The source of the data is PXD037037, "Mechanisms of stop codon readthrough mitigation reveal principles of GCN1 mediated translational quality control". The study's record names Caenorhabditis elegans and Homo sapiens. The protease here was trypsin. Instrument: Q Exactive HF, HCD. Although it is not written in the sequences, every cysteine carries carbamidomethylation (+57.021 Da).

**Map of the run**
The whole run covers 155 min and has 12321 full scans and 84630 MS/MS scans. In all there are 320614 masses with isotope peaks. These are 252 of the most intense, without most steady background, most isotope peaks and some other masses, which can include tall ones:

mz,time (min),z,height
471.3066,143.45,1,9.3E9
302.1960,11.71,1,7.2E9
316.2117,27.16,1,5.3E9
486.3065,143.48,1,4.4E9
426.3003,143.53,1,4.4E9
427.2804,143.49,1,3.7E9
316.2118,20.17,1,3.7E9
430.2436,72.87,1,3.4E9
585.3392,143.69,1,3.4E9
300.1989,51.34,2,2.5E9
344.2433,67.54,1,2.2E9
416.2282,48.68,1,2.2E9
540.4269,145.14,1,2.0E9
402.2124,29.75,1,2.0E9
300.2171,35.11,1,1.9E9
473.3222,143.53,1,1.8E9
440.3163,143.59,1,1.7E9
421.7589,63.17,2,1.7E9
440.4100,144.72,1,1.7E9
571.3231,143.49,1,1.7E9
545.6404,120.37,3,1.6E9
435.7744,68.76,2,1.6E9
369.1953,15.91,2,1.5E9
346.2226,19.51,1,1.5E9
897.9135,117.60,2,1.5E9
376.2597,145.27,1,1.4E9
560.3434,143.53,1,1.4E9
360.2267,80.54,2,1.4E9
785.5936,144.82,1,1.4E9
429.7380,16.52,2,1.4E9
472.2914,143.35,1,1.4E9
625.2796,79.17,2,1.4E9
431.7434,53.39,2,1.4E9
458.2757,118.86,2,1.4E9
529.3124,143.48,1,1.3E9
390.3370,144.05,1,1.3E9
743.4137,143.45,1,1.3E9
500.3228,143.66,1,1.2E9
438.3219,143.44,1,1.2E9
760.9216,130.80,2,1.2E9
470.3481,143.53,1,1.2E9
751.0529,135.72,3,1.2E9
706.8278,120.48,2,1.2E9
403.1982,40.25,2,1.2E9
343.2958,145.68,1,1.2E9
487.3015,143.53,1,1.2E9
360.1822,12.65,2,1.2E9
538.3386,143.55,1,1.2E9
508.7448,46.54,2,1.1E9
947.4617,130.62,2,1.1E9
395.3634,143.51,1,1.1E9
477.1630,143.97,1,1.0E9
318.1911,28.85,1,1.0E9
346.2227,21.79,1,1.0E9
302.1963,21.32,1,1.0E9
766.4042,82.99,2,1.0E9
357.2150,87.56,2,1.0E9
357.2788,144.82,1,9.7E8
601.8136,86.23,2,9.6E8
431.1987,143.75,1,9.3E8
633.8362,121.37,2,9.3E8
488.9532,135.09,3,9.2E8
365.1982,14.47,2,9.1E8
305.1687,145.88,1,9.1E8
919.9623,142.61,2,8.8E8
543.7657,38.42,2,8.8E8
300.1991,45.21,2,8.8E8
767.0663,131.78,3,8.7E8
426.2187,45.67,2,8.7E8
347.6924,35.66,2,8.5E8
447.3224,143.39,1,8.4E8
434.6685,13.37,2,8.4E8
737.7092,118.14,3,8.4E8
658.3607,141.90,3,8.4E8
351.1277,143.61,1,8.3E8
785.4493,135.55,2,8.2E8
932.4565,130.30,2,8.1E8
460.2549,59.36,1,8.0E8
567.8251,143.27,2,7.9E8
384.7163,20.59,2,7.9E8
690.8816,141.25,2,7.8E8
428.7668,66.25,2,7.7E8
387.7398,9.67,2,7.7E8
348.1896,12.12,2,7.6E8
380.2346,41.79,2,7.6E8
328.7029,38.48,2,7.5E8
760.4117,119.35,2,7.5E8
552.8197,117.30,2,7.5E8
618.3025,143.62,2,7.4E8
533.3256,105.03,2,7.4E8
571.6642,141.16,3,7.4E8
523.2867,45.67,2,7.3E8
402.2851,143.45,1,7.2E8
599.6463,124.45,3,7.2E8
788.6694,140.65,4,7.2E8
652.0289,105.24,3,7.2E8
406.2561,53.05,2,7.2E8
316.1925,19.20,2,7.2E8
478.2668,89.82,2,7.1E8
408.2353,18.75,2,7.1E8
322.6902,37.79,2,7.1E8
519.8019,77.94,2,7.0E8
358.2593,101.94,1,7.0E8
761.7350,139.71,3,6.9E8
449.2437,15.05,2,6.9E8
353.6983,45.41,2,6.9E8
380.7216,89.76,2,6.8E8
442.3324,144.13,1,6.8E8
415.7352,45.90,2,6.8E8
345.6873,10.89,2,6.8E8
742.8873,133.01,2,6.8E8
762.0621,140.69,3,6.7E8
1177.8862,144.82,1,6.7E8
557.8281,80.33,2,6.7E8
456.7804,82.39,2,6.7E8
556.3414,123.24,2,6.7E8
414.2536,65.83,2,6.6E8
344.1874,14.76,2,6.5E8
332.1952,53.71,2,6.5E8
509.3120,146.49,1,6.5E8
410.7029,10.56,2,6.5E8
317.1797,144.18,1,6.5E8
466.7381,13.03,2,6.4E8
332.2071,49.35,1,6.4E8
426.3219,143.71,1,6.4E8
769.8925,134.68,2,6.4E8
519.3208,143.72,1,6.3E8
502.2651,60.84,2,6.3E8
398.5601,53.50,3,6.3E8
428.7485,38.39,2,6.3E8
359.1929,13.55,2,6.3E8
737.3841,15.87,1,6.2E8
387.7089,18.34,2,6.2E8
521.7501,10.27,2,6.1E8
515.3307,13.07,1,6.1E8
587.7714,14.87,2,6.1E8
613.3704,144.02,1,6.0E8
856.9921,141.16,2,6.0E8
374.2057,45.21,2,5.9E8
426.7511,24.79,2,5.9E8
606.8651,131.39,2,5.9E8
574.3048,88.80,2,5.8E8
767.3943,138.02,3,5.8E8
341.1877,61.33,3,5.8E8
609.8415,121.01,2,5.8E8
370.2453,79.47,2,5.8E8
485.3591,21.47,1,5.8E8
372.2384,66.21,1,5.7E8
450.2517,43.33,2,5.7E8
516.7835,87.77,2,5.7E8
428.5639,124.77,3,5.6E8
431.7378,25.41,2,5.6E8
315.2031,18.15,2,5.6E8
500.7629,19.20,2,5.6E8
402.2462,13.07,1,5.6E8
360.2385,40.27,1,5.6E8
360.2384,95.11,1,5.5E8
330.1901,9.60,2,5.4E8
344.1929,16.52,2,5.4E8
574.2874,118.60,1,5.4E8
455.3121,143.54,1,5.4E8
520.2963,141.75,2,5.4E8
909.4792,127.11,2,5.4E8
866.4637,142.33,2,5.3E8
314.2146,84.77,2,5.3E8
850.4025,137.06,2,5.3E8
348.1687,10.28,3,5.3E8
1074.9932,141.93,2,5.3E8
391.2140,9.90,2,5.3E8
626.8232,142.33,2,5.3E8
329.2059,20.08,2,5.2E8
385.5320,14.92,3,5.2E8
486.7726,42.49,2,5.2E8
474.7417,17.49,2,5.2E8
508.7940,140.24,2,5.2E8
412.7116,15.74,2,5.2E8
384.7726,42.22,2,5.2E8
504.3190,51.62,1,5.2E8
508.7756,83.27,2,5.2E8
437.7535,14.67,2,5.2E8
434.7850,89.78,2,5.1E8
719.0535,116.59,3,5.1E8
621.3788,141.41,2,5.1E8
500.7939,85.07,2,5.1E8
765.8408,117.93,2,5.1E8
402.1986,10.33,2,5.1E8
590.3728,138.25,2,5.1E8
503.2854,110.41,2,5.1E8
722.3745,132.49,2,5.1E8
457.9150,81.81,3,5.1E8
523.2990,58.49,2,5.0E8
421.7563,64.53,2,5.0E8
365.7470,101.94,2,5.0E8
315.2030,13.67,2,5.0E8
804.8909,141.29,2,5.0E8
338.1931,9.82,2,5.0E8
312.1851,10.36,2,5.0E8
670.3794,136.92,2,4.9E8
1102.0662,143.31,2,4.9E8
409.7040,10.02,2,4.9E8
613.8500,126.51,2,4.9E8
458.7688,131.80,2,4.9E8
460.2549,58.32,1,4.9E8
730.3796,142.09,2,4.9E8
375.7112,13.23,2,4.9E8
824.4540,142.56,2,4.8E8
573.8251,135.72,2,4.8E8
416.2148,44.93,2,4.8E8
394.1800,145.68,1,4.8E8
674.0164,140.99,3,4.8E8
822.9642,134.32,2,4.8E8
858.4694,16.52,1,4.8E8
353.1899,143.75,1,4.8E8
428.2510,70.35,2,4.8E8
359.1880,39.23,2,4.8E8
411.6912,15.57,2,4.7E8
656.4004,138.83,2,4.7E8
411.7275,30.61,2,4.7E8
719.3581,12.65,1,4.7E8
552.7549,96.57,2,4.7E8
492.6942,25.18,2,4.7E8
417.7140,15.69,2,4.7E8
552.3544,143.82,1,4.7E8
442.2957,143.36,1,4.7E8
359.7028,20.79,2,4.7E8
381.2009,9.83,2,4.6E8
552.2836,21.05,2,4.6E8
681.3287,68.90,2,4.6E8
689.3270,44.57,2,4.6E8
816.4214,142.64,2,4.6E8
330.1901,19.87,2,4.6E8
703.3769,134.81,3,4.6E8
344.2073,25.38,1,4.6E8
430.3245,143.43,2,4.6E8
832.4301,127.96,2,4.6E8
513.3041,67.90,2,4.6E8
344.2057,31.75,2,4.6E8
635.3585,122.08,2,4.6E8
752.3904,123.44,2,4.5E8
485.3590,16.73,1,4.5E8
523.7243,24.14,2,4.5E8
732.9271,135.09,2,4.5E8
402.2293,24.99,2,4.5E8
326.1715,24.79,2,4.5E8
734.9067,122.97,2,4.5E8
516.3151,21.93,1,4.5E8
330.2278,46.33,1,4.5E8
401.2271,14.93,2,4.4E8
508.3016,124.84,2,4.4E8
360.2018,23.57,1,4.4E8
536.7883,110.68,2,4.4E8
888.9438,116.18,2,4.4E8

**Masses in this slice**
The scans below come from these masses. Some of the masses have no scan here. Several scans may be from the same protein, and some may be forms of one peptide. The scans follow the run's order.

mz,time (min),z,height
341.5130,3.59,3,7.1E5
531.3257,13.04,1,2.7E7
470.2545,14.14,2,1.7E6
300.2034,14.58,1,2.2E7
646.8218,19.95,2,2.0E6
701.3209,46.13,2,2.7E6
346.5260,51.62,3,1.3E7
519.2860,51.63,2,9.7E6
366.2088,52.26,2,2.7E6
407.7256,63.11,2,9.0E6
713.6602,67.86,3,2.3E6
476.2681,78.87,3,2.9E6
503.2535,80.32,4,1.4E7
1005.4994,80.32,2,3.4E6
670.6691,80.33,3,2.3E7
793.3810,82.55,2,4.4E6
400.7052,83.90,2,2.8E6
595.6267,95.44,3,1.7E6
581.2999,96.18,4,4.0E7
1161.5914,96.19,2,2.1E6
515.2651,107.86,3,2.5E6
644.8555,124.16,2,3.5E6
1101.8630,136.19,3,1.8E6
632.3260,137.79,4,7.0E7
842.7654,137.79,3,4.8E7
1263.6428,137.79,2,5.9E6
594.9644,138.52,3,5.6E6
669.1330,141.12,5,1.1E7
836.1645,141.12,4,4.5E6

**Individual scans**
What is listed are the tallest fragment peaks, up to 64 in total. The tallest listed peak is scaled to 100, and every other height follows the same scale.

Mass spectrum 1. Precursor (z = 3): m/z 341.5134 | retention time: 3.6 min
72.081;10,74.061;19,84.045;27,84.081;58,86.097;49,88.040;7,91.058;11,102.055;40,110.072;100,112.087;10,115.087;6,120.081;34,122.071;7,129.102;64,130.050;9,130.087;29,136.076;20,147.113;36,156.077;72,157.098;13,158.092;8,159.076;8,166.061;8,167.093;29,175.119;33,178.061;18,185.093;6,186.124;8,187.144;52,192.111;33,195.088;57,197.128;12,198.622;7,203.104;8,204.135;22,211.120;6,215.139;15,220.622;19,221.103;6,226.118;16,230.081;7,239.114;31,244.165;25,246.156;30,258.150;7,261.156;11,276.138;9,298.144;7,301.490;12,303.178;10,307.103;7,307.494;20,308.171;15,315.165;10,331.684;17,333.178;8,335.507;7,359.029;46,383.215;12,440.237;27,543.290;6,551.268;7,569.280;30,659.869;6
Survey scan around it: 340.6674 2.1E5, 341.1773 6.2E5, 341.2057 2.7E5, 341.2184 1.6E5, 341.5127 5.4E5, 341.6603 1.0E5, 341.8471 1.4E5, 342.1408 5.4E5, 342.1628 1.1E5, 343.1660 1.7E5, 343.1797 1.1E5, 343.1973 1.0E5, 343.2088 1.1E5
Candidates, best first:
1) THTLEGHAR via the M+1 peak [secure, 99%]
Identified fragments: a1 (74.061); immonium E-18 (84.045); immonium L/I (86.097); immonium E (102.055); immonium H (110.072); immonium R-17 (112.087); y1-17 (158.092); y1 (175.119); y3^2 (192.111); a2 (211.120); y4^2 (220.622); b2-18 (221.103); b2 (239.114); y2 (246.156); y5-18^2 (276.138); y8^3 (307.494); y3 (383.215); y4 (440.237); y5-18 (551.268); y5 (569.280)

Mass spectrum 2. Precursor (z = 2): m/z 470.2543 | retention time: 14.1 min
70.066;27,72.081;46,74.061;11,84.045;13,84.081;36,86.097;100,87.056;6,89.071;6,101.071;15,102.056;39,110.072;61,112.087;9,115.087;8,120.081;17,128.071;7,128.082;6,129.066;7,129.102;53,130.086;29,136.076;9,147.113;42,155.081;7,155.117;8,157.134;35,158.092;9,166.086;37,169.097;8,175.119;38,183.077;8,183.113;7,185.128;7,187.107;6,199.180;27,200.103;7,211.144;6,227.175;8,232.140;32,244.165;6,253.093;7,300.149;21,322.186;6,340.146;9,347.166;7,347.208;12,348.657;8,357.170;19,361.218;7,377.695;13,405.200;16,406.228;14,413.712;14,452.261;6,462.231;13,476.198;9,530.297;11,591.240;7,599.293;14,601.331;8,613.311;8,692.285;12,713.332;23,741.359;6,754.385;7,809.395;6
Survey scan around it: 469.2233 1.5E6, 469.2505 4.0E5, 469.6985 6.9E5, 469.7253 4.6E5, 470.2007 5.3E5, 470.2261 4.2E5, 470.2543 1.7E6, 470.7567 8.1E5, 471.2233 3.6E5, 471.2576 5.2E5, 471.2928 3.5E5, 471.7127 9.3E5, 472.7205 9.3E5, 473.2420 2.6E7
Candidates, best first:
1) ILNHDATR [probable, 95%]
Identified fragments: immonium T (74.061); immonium L/I (86.097); immonium N (87.056); immonium H (110.072); immonium R-17 (112.087); y1-17 (158.092); y1 (175.119); a2 (199.180); b2 (227.175); y5^2 (300.149); y6-17^2 (348.657); y6^2 (357.170); y7-17^2 (405.200); y7^2 (413.712); y4 (462.231); y5 (599.293); y6 (713.332); y7-17 (809.395)

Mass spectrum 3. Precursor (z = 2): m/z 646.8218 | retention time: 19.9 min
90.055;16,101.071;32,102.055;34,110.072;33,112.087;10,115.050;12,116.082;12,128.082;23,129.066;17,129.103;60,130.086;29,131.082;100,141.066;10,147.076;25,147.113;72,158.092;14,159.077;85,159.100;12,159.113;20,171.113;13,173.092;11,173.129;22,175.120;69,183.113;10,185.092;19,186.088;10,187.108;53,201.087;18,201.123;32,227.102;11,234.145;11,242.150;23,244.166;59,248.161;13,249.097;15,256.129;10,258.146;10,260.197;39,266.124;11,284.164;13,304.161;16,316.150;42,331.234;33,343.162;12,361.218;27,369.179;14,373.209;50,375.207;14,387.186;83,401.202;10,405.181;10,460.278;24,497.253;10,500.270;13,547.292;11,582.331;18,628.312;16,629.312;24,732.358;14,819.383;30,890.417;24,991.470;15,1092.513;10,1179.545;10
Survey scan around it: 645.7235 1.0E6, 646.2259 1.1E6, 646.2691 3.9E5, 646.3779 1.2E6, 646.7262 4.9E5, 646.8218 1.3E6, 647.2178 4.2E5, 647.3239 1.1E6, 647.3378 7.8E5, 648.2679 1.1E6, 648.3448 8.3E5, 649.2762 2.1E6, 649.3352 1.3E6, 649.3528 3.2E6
Candidates, best first:
1) ISTTASSSGQPEK [secure, 99%]
Identified fragments: immonium Q (101.071); immonium E (102.055); y1-18 (129.103); y1-17 (130.086); y1 (147.113); a2 (173.129); b2-18 (183.113); b2 (201.123); y2-18 (258.146); b3-18 (284.164); y3 (373.209); y7 (732.358); y8 (819.383); y9 (890.417); y10 (991.470); y11 (1092.513); y12 (1179.545)

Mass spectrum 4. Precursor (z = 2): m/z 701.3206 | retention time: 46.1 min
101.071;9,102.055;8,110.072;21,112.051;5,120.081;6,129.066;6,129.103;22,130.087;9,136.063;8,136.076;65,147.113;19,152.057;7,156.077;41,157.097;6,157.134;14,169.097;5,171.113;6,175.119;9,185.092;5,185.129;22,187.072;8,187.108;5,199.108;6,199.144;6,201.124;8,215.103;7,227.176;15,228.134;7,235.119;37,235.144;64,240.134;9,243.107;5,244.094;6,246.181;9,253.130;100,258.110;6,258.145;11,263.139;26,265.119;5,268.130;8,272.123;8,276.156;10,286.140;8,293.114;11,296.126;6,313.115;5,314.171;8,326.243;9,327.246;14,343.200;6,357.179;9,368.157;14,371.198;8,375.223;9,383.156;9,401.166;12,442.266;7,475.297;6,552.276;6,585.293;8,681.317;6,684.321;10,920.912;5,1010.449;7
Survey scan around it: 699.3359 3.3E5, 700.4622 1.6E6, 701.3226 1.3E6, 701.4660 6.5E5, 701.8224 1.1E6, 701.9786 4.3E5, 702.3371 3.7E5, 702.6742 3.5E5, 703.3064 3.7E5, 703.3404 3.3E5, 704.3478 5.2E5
Candidates, best first:
1) VYESNQEAIDPH [secure, 99%]
Identified fragments: immonium Q (101.071); immonium E (102.055); immonium H (110.072); immonium Y (136.076); y1 (156.077); int. AI-28 (157.134); int. AI (185.129); y2-18 (235.119); a2 (235.144); int. NQ (243.107); y2 (253.130); int. QE (258.110); b2 (263.139); int. YE-28 (265.119); int. YE (293.114); int. EAI (314.171); y3 (368.157); y5 (552.276); y6 (681.317); y9 (1010.449)

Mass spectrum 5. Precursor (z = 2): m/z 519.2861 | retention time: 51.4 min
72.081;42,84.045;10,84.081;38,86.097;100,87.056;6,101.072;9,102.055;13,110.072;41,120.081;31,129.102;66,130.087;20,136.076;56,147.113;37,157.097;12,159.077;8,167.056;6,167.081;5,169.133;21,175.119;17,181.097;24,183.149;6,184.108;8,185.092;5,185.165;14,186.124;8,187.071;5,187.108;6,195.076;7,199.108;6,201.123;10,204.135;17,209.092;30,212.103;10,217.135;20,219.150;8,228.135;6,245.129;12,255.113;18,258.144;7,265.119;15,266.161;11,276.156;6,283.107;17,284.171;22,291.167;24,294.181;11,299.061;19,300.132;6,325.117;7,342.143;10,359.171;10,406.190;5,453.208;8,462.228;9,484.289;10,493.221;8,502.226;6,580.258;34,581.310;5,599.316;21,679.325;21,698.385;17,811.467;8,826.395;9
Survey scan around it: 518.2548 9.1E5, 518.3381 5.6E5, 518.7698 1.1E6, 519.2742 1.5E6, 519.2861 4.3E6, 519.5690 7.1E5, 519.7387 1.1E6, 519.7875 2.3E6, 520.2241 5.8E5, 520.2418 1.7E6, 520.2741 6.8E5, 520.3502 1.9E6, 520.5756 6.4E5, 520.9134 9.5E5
Candidates, best first:
1) EPIVDSLHK [secure, 99%]
Identified fragments: immonium V (72.081); immonium E-18 (84.045); immonium K-17 (84.081); immonium L/I (86.097); a1 (102.055); immonium H (110.072); y1-18 (129.102); y1-17 (130.087); y1 (147.113); a2 (199.108); b2-18 (209.092); y2-18 (266.161); y2 (284.171); int. DSLH (453.208); y4 (484.289); y5-18 (581.310); y5 (599.316); y6 (698.385); y7 (811.467)

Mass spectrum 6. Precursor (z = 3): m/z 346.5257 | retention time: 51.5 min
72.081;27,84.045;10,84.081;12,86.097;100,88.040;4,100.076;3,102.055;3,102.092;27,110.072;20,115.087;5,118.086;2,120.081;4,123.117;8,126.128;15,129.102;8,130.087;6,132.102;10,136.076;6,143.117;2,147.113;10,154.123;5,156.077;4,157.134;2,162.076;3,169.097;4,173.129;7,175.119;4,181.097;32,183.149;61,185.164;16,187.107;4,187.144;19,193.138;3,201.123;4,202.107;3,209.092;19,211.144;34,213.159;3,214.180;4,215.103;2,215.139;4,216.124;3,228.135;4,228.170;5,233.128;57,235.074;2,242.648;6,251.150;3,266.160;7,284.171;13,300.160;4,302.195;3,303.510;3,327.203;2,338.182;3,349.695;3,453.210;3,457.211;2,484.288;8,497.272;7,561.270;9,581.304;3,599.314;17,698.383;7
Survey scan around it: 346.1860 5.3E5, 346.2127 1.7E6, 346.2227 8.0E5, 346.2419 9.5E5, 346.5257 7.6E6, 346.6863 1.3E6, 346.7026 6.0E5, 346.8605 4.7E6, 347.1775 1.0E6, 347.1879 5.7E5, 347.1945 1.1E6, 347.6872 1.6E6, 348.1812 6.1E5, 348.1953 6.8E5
Same neutral mass as scan 5, in a different charge state and at about the same time. Recurring here: that scan's y1, y2, y4, y5 and y6.
Candidates, best first:
1) EPIVDSLHK [secure, 99%]
Identified fragments: immonium V (72.081); immonium E-18 (84.045); immonium K-17 (84.081); immonium L/I (86.097); immonium D (88.040); a1 (102.055); immonium H (110.072); y1-18 (129.102); y1-17 (130.087); y1 (147.113); b2-18 (209.092); y4^2 (242.648); y2-18 (266.160); y2 (284.171); y5^2 (300.160); y8^3 (303.510); int. SLH (338.182); y6^2 (349.695); int. DSLH (453.210); y4 (484.288); y5-18 (581.304); y5 (599.314); y6 (698.383)

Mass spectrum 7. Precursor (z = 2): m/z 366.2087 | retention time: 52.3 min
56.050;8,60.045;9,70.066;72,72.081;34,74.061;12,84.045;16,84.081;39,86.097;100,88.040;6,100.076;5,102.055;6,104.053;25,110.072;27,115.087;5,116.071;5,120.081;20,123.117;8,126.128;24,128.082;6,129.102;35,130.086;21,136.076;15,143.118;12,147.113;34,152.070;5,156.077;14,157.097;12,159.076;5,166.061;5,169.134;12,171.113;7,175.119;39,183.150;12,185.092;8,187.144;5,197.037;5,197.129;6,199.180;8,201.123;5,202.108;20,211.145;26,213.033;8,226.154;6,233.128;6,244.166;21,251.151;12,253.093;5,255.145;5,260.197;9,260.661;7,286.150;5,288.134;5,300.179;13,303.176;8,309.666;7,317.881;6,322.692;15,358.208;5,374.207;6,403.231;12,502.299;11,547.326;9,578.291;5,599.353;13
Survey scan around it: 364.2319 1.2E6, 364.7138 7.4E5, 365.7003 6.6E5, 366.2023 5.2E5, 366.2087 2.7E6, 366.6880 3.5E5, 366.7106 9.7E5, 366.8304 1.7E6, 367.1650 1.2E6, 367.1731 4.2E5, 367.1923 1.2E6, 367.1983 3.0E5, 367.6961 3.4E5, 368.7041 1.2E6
Candidates, best first:
1) TGSKNPK [uncertain, 50%]
Identified fragments: immonium S (60.045); immonium P (70.066); a1 (74.061); immonium K-17 (84.081); y1-18 (129.102); y1-17 (130.086); y1 (147.113); b2 (159.076); y2-18 (226.154); y2 (244.166); y3 (358.208); b4 (374.207)

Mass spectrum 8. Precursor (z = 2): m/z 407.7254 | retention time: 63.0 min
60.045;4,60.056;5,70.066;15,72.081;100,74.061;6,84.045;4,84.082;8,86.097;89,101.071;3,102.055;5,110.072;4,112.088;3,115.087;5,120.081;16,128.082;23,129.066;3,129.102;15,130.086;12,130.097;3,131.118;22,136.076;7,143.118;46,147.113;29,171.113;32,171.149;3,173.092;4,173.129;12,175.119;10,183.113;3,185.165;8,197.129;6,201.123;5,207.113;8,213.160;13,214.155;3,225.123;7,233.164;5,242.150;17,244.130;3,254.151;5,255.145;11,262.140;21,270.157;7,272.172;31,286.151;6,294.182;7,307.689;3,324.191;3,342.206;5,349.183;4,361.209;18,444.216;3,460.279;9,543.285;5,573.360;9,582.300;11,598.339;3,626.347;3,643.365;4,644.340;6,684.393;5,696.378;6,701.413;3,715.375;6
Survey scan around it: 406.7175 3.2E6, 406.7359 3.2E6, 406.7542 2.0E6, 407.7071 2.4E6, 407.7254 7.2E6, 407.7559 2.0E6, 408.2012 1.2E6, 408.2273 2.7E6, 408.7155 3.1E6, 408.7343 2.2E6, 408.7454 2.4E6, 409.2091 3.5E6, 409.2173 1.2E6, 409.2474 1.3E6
Candidates, best first:
1) VATNQGPK [favoured, 65%]
Identified fragments: immonium P (70.066); immonium V (72.081); immonium T (74.061); immonium Q-17 (84.045); immonium K-17 (84.082); immonium Q (101.071); y1-18 (129.102); y1-17 (130.086); a2 (143.118); y1 (147.113); b2 (171.113); b3-18 (254.151); y7-18^2 (349.183); y5 (543.285); y6 (644.340); y7 (715.375)

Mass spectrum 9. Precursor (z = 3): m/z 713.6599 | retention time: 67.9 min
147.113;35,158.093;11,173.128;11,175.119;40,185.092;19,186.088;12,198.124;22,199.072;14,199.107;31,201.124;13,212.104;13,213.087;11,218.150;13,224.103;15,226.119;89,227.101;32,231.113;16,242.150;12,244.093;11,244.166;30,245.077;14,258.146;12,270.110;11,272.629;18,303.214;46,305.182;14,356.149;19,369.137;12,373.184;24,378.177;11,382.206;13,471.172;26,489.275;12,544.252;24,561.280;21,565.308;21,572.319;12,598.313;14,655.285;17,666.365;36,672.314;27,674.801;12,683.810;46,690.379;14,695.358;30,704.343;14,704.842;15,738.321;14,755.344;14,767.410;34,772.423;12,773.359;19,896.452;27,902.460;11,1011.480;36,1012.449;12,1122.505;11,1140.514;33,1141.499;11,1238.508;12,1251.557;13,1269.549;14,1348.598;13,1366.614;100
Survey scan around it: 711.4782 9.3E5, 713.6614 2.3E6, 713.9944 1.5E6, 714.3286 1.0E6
Candidates, best first:
1) PQFGNQTPEEDETTFDRK [secure, 99%]
Identified fragments: y1 (147.113); a2 (198.124); int. TP (199.107); b2 (226.119); int. PE (227.101); int. ED (245.077); y2 (303.214); b3 (373.184); int. PEED (471.172); b5 (544.252); y4 (565.308); b6-17 (655.285); y5 (666.365); b6 (672.314); y11-18^2 (674.801); y11^2 (683.810); b7-18 (755.344); y6 (767.410); b7 (773.359); y7 (896.452); y8 (1011.480); y17-18^2 (1012.449); y9-18 (1122.505); y9 (1140.514); y10-18 (1251.557); y10 (1269.549); y11-18 (1348.598); y11 (1366.614)

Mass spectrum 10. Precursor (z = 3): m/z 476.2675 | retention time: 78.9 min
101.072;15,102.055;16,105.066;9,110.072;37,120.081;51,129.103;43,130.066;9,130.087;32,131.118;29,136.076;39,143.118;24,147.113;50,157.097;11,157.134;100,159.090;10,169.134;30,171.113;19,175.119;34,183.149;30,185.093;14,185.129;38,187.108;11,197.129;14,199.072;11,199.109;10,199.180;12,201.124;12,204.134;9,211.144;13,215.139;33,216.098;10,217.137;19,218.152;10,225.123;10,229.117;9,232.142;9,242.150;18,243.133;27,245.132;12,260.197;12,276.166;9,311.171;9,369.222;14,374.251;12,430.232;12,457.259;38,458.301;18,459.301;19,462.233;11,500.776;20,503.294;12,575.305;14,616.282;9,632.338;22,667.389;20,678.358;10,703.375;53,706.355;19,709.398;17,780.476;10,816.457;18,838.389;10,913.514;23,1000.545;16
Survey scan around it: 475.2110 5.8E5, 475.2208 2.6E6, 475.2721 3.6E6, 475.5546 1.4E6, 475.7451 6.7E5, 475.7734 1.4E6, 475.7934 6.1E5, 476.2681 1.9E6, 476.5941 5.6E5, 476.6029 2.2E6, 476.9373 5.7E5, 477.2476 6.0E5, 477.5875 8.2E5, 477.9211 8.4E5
Candidates, best first:
1) ALLESPIAEEARK [secure, 98%]
Identified fragments: immonium E (102.055); y1-18 (129.103); y1-17 (130.087); y1 (147.113); a2 (157.134); b2 (185.129); y3 (374.251); y8^2 (457.259); y9^2 (500.776); y4 (503.294); y5 (632.338); y6 (703.375); y7 (816.457); y8 (913.514); y9 (1000.545)

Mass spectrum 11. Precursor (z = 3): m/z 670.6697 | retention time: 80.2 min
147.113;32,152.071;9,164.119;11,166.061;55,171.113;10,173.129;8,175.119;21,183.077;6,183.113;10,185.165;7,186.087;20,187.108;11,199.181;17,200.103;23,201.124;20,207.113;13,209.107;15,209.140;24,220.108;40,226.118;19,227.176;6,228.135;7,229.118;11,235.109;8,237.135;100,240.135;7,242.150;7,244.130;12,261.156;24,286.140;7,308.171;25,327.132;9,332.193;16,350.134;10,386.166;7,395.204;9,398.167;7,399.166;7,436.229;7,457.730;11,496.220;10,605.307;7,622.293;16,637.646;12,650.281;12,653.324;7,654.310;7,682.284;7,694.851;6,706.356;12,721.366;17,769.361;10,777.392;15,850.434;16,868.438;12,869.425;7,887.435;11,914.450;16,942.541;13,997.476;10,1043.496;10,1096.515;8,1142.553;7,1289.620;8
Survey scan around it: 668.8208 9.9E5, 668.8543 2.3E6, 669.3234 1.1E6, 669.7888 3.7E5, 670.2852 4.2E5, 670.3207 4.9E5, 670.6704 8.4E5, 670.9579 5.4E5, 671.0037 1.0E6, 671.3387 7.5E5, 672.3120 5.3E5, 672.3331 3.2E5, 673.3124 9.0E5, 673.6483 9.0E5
Candidates, best first:
1) VHAQADVFVEHATCIANK [secure, 99%]
Identified fragments: y1 (147.113); int. AN (186.087); int. AQ (200.103); int. VE-28 (201.124); a2 (209.140); int. VE (229.118); b2 (237.135); y2-17 (244.130); y2 (261.156); int. ADV (286.140); b3 (308.171); y3 (332.193); int. AQAD (386.166); b4 (436.229); y8^2 (457.730); y5 (605.307); b6 (622.293); y17^3 (637.646); y12^2 (694.851); y6 (706.356); b7 (721.366); y7 (777.392); b8 (868.438); y16^2 (887.435); y8 (914.450); y9 (1043.496); y10 (1142.553); y11 (1289.620)

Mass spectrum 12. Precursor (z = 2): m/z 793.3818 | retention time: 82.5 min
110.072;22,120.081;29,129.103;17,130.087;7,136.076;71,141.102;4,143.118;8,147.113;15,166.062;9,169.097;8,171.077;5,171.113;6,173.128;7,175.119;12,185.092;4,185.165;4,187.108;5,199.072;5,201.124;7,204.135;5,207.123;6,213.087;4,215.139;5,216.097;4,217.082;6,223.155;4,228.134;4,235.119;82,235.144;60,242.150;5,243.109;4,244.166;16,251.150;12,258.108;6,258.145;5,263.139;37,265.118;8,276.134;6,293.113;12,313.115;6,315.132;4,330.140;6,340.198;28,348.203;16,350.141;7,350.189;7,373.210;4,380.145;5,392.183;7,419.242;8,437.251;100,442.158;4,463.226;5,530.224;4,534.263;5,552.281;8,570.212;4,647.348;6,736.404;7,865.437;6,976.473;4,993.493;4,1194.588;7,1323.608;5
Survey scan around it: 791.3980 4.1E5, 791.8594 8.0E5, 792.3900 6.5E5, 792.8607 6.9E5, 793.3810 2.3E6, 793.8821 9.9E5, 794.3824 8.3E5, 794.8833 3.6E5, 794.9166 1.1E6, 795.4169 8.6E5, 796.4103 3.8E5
Relative to scan 4, the neutral mass is about 184.12 Da heavier. Shared peaks include scan 4's b2. Shifted by that mass: scan 4's y1 to 340.198 (y3 here), y2 to 437.251 (y4 here), y3 to 552.281 (y5 here), y5 to 736.404 (y7 here), y6 to 865.437 (y8 here).
Candidates, best first:
1) VYESNQEAIDPHLA [secure, 99%]
Identified fragments: immonium H (110.072); immonium Y (136.076); int. DP-28 (185.092); int. ES-18 (199.072); int. PH-28 (207.123); int. DP (213.087); int. ES (217.082); int. HL-28 (223.155); int. PH (235.119); a2 (235.144); int. NQ (243.109); int. HL (251.150); int. QE (258.108); b2 (263.139); int. YE-28 (265.118); int. YE (293.113); int. SNQ (330.140); y3 (340.198); int. PHL (348.203); int. YES (380.145); b3 (392.183); y4-18 (419.242); y4 (437.251); y5-18 (534.263); y5 (552.281); y6-18 (647.348); y7 (736.404); y8 (865.437); y9-17 (976.473); y9 (993.493); y11 (1194.588); y12 (1323.608)

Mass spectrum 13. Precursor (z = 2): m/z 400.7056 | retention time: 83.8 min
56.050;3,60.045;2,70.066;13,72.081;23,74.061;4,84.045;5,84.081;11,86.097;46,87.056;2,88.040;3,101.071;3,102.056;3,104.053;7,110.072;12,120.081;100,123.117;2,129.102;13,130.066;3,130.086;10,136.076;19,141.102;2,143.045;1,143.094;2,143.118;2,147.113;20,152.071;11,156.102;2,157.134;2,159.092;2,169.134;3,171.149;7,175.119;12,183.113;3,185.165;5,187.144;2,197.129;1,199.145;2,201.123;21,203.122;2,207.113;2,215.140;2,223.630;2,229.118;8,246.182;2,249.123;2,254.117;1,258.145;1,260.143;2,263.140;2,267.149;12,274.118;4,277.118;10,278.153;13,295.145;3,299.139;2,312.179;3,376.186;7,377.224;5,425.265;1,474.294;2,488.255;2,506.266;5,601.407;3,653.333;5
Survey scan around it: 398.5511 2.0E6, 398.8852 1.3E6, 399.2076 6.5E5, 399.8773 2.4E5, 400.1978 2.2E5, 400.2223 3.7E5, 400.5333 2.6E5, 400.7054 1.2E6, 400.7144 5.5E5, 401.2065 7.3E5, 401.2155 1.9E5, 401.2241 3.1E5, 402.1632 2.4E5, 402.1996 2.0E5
Candidates, best first: no confident match

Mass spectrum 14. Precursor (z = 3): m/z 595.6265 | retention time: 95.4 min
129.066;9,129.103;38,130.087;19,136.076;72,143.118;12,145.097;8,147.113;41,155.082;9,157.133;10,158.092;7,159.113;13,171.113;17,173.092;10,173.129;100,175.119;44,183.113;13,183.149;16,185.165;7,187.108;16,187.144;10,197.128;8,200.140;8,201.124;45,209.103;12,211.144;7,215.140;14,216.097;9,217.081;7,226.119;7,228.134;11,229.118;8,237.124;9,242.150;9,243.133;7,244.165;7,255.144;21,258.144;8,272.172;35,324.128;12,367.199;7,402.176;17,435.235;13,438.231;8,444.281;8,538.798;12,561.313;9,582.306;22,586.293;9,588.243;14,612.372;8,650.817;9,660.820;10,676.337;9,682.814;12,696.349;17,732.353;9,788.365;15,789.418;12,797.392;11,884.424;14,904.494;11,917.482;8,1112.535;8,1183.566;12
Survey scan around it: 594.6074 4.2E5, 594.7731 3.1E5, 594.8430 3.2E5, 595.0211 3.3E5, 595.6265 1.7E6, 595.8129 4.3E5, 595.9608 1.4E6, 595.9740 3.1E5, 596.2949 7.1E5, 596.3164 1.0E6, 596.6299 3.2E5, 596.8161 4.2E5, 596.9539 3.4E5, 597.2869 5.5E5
Candidates, best first:
1) TVTYHADISTNFYPR [secure, 99%]
Identified fragments: immonium Y (136.076); y1-17 (158.092); a2 (173.129); y1 (175.119); b2-18 (183.113); b2 (201.124); int. HA (209.103); int. TN (216.097); int. DI (229.118); y2-17 (255.144); y2 (272.172); int. HAD (324.128); int. TYH (402.176); y3 (435.235); y4 (582.306); y11^2 (660.820); y5 (696.349); b7 (788.365); y6 (797.392); y7 (884.424); y9 (1112.535); y10 (1183.566)

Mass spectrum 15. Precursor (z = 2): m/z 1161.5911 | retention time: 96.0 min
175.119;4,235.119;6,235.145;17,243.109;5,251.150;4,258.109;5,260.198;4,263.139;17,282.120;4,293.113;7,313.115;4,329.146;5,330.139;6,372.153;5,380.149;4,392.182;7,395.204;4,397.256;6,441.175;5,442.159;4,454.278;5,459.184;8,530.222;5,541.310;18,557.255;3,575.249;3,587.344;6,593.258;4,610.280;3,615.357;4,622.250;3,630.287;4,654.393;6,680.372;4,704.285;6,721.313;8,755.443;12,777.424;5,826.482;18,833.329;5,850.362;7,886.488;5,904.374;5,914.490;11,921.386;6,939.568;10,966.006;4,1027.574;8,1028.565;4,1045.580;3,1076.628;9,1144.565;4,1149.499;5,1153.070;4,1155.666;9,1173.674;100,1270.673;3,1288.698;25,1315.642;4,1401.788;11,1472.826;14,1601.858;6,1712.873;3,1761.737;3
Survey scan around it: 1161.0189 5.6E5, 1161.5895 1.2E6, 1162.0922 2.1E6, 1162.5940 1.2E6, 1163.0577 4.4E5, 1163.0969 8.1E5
Compared with scan 12, this peptide measures about 736.42 Da heavier. Recurring here: that scan's b2 and b3. Shifted by that mass: that scan's y3 to 1076.628 (y10 here), y4 to 1173.674 (y11 here), y5 to 1288.698 (y12 here), y7 to 1472.826 (y14 here), y8 to 1601.858 (y15 here).
Candidates, best first:
1) VYESNQEAIDPHLATISGHLK [secure, 99%]
Identified fragments: int. PH (235.119); a2 (235.145); int. NQ (243.109); int. HL (251.150); int. QE (258.109); y2 (260.198); b2 (263.139); int. SGH (282.120); int. YE (293.113); int. QEA (329.146); int. SNQ (330.139); int. NQE (372.153); int. YES (380.149); b3 (392.182); int. ISGH (395.204); y3 (397.256); y4 (454.278); int. ESNQ (459.184); y5 (541.310); b5-18 (575.249); y11^2 (587.344); b5 (593.258); y6 (654.393); b6-17 (704.285); b6 (721.313); y7 (755.443); y8 (826.482); b7-17 (833.329); b7 (850.362); b8-17 (904.374); b8 (921.386); y9 (939.568); y18^2 (966.006); y10 (1076.628); b10 (1149.499); p-17^2 (1153.070); y11-18 (1155.666); y11 (1173.674); y12 (1288.698); y13 (1401.788); y14 (1472.826); y15 (1601.858)

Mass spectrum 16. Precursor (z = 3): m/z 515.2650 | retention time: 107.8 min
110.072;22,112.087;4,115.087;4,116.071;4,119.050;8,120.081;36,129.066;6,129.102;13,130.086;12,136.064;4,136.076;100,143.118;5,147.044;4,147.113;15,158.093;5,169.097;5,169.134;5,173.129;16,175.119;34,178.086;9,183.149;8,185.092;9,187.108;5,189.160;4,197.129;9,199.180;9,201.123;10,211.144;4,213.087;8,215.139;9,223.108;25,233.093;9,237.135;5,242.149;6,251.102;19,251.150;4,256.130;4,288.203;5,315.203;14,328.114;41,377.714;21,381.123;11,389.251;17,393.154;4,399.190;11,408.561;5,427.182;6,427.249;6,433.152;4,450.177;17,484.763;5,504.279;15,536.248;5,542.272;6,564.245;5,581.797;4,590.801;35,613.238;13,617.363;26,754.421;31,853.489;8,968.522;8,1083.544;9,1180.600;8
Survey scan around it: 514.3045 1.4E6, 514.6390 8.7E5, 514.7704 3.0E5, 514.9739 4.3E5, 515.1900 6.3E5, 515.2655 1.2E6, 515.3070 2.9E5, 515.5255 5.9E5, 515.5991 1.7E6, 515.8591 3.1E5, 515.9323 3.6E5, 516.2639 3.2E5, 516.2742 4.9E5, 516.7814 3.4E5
Candidates, best first:
1) YSIPDDVHLDTIR [secure, 99%]
Identified fragments: immonium H (110.072); immonium R-17 (112.087); immonium Y (136.076); y1-17 (158.093); int. SI-28 (173.129); y1 (175.119); int. IP-28 (183.149); int. PD-28 (185.092); int. TI-18 (197.129); int. SI (201.123); int. IP (211.144); int. PD (213.087); int. TI (215.139); a2 (223.108); b2-18 (233.093); int. VH (237.135); b2 (251.102); int. HL (251.150); y2 (288.203); int. PDD (328.114); y6^2 (377.714); y3 (389.251); int. PDDV (427.182); y7^2 (427.249); y8^2 (484.763); y4 (504.279); y9^2 (542.272); int. PDDVH (564.245); y10-18^2 (581.797); y10^2 (590.801); y5 (617.363); y6 (754.421); y7 (853.489); y8 (968.522); y9 (1083.544); y10 (1180.600)

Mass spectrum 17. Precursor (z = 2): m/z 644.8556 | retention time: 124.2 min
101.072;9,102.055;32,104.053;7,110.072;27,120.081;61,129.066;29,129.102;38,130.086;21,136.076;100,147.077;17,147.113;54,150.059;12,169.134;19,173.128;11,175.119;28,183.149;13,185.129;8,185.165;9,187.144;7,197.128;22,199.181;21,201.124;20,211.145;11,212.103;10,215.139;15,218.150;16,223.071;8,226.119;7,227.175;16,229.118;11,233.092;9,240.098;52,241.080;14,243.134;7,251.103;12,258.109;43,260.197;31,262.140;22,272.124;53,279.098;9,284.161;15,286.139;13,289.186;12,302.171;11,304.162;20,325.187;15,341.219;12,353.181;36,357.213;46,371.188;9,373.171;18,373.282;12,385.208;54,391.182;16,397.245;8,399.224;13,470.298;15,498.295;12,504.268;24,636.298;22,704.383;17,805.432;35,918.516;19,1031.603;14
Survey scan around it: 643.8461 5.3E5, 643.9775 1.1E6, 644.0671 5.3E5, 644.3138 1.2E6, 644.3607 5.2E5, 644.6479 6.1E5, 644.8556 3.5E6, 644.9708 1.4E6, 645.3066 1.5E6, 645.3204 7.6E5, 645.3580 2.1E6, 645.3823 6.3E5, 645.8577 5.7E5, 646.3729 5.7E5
Candidates, best first:
1) EQLLTSIIEDK [secure, 99%]
Identified fragments: immonium Q (101.072); a1 (102.055); y1-18 (129.102); y1-17 (130.086); y1 (147.113); b2-18 (240.098); b2-17 (241.080); b2 (258.109); y2 (262.140); int. LTS-18 (284.161); int. LTS (302.171); b3-18 (353.181); y3-18 (373.171); y3 (391.182); y4 (504.268); y6 (704.383); y7 (805.432); y8 (918.516); y9 (1031.603)

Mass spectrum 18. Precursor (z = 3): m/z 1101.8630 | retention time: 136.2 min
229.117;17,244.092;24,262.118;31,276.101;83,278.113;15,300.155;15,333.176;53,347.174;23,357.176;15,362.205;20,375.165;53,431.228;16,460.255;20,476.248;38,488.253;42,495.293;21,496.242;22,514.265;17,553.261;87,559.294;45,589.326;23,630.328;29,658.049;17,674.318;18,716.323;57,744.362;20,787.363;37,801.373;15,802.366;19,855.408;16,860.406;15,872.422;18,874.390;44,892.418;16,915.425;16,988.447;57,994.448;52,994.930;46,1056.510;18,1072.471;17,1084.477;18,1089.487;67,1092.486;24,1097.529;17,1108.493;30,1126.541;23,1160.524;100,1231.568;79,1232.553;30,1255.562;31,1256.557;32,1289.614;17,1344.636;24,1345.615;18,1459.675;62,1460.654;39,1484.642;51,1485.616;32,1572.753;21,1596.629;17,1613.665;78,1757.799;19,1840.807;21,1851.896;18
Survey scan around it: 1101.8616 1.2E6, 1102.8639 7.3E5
Candidates, best first:
1) GAM[Oxidation]VLAANQGPIYNEGQIDLAATNSAYGYGEK via the M+1 peak [secure, 98%]
Identified fragments: int. ID (229.117); int. NE (244.092); b3 (276.101); int. YN (278.113); int. DLA (300.155); y3 (333.176); a4 (347.174); int. QID (357.176); b4 (375.165); int. GPIY (431.228); a5 (460.255); b5 (488.253); b6-64 (495.293); y4 (496.242); y5 (553.261); b6 (559.294); b7 (630.328); int. PIYNEG (674.318); y6 (716.323); b8 (744.362); y7 (787.363); b9-17 (855.408); b9 (872.422); y8 (874.390); y9 (988.447); y10-17 (1072.471); y10 (1089.487); y11 (1160.524); y12 (1231.568); y13 (1344.636); y14 (1459.675); y15 (1572.753)

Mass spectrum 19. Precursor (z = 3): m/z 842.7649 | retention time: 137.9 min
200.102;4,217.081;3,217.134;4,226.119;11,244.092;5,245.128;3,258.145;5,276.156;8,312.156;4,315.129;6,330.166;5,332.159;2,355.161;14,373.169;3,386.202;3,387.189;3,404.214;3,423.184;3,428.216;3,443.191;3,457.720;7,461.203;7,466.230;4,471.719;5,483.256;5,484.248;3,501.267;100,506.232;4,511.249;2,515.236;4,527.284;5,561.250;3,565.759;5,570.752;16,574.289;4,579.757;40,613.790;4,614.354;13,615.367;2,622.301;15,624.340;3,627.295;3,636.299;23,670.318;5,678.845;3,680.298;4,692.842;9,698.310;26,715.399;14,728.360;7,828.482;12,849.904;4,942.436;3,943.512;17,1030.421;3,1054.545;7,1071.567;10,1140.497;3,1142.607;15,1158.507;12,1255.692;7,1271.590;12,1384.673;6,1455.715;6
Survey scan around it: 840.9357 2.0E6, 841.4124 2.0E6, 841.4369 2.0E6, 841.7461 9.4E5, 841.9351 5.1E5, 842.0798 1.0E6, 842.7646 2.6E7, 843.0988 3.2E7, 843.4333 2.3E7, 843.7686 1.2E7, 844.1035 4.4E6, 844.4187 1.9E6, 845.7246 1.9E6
Candidates, best first:
1) KTDSEHPFSEILAQDLTLPQEK [secure, 99%]
Identified fragments: int. AQ (200.102); int. TD (217.081); int. PF-28 (217.134); int. PQ (226.119); int. QD (244.092); int. PF (245.128); y2-18 (258.145); y2 (276.156); int. SEI-18 (312.156); int. AQD (315.129); int. SEI (330.166); int. PFS (332.159); int. PQE (355.161); y3-18 (386.202); y3-17 (387.189); y3 (404.214); int. LAQD (428.216); int. PFSE (461.203); b8^2 (471.719); y4-18 (483.256); y4 (501.267); b9-18^2 (506.232); b9^2 (515.236); y9-18^2 (527.284); b5 (561.250); b10-18^2 (570.752); int. PFSEI (574.289); b10^2 (579.757); y5 (614.354); b11-18^2 (627.295); b11^2 (636.299); a6 (670.318); b6-18 (680.298); b12^2 (692.842); b6 (698.310); y6 (715.399); b13^2 (728.360); y7 (828.482); b15^2 (849.904); b8 (942.436); y8 (943.512); y9-17 (1054.545); y9 (1071.567); b10-18 (1140.497); y10 (1142.607); b10 (1158.507); y11 (1255.692); b11 (1271.590); b12 (1384.673); b13 (1455.715)

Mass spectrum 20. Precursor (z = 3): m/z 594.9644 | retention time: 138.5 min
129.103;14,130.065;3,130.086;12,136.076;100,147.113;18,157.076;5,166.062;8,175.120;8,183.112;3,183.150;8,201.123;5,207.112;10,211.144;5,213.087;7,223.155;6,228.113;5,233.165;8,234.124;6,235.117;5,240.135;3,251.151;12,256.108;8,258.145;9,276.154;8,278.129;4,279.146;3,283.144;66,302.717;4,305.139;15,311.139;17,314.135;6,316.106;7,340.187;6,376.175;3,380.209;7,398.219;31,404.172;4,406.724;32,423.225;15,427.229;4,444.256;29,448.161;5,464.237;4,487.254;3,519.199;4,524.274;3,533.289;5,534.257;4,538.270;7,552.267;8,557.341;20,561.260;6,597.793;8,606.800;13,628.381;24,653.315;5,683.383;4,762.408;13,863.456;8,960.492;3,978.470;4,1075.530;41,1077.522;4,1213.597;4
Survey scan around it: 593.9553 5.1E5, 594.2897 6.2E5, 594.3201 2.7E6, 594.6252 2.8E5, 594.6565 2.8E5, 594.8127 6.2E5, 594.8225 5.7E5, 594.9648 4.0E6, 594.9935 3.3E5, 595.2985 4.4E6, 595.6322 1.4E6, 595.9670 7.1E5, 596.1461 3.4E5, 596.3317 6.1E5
Candidates, best first:
1) FYFIHPDTPIEFEK [secure, 99%]
Identified fragments: y1-18 (129.103); y1-17 (130.086); immonium Y (136.076); y1 (147.113); int. PI-28 (183.150); int. PI (211.144); int. PD (213.087); int. IH-28 (223.155); int. IH (251.151); y2-18 (258.145); y2 (276.154); a2 (283.144); b2 (311.139); int. PDT (314.135); int. PIE (340.187); int. FIH (398.219); y3 (423.225); int. PIEF (487.254); int. PDTPI (524.274); y4-18 (534.257); y9^2 (538.270); y4 (552.267); y10-18^2 (597.793); y10^2 (606.800); int. PDTPIE (653.315); y6 (762.408); y7 (863.456); y8 (978.470); y9 (1075.530); b10-18 (1213.597)

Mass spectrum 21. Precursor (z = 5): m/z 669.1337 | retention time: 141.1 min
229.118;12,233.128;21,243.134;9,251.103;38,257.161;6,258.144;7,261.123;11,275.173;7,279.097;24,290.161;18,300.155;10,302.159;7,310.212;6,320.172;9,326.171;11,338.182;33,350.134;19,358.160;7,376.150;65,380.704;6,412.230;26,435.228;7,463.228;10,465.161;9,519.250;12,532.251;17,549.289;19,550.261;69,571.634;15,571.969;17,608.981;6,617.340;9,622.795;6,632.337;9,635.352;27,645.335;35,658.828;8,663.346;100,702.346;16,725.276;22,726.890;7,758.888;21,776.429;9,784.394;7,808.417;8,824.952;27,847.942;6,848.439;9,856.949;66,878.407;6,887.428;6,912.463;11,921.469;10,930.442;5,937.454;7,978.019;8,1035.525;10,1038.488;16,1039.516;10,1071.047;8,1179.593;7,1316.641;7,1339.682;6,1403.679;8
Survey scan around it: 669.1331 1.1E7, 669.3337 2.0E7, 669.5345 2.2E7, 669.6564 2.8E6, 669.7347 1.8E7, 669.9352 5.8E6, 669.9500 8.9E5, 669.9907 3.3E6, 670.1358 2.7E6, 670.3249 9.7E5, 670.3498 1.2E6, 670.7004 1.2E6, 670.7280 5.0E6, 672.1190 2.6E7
Candidates, best first:
1) HSLPDLPYDYADLEPVISHEIM[Oxidation]QLHHQK [secure, 99%]
Identified fragments: int. DL (229.118); int. PY-28 (233.128); int. LE (243.134); int. YD-28 (251.103); y2-18 (257.161); y2-17 (258.144); int. PY (261.123); y2 (275.173); int. YD (279.097); int. ADL (300.155); int. PVI (310.212); b3-18 (320.172); int. LPD (326.171); b3 (338.182); int. DYA (350.134); int. DLE (358.160); int. PYD (376.150); b7^2 (380.704); y3 (412.230); int. DYAD (465.161); b5-18 (532.251); y4 (549.289); b5 (550.261); y14^3 (571.634); y14^3 M+1 (571.969); a6 (635.352); b6-18 (645.335); y10^2 (658.828); b6 (663.346); y11^2 (702.346); int. PYDYAD (725.276); y12-64^2 (726.890); y12^2 (758.888); y13^2 (808.417); y14-64^2 (824.952); y14-18^2 (847.942); y14-17^2 (848.439); y14^2 (856.949); y15-18^2 (912.463); y15^2 (921.469); y16^2 (978.019); y17^2 (1035.525); b9 (1038.488); y18^2 (1071.047); y9 (1179.593); y10 (1316.641); y11-64 (1339.682); y11 (1403.679)

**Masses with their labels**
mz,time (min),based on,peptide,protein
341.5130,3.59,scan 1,THTLEGHAR via the M+1 peak,klp-12
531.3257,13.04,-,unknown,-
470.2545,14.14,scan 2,ILNHDATR,hgap-2
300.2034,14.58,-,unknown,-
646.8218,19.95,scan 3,ISTTASSSGQPEK,hgap-2
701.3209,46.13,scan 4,VYESNQEAIDPH,ret-1
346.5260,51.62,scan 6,EPIVDSLHK,ret-1
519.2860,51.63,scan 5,EPIVDSLHK,ret-1
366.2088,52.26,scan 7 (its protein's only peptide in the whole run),TGSKNPK (uncertain),"DPP9, if the peptide is right (rests on one peptide)"
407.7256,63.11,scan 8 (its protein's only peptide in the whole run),VATNQGPK (uncertain),"ESYT3, if the peptide is right (rests on one peptide)"
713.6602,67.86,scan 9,PQFGNQTPEEDETTFDRK,ret-1
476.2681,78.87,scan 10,ALLESPIAEEARK,ret-1
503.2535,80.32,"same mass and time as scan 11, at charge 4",VHAQADVFVEHATCIANK,ret-1
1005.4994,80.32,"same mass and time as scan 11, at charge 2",VHAQADVFVEHATCIANK,ret-1
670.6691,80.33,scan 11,VHAQADVFVEHATCIANK,ret-1
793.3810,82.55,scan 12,VYESNQEAIDPHLA,ret-1
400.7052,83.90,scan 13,unknown,-
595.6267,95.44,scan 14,TVTYHADISTNFYPR,CX domain-containing protein (A5Z2T1)
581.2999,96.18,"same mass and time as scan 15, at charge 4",VYESNQEAIDPHLATISGHLK,ret-1
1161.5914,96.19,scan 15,VYESNQEAIDPHLATISGHLK,ret-1
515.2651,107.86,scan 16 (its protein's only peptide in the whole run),YSIPDDVHLDTIR,SHSP domain-containing protein (G5EF99) (rests on one peptide)
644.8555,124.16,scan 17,EQLLTSIIEDK,klp-12
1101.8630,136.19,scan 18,GAM[Oxidation]VLAANQGPIYNEGQIDLAATNSAYGYGEK via the M+1 peak,ppw-1
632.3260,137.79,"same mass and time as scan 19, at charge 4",KTDSEHPFSEILAQDLTLPQEK,ret-1
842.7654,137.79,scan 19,KTDSEHPFSEILAQDLTLPQEK,ret-1
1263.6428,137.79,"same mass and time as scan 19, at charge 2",KTDSEHPFSEILAQDLTLPQEK,ret-1
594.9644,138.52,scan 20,FYFIHPDTPIEFEK,CX domain-containing protein (A5Z2T1)
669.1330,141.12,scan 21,HSLPDLPYDYADLEPVISHEIM[Oxidation]QLHHQK,sod-2
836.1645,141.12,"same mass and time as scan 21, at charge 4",HSLPDLPYDYADLEPVISHEIM[Oxidation]QLHHQK,sod-2

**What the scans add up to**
- Scans 1 and 17: 2 peptides of Kinesin-like protein klp-12 (klp-12, G5EGS3). These scans cover residues 1009-1019 and 1277-1285 of its 1605 residues.
- Scans 2 and 3: 2 peptides of Ral GTPase-activating protein subunit alpha/beta N-terminal domain-containing protein (hgap-2, A0A1I6CM66). These scans cover residues 384-391 and 1000-1012 of its 1750 residues.
- Scans 4, 5, 6, 9, 10, 11, 12, 15 and 19: 8 peptides of Reticulon-like protein (ret-1, G5EDI2). These scans cover residues 2827-2839, 2879-2887, 2969-2986, 3169-3208 and 3257-3277 of its 3303 residues.
- Scans 14 and 20: 2 peptides of CX domain-containing protein (CELE_F38B7.2, A5Z2T1). These scans cover residues 26-40 and 63-76 of its 228 residues.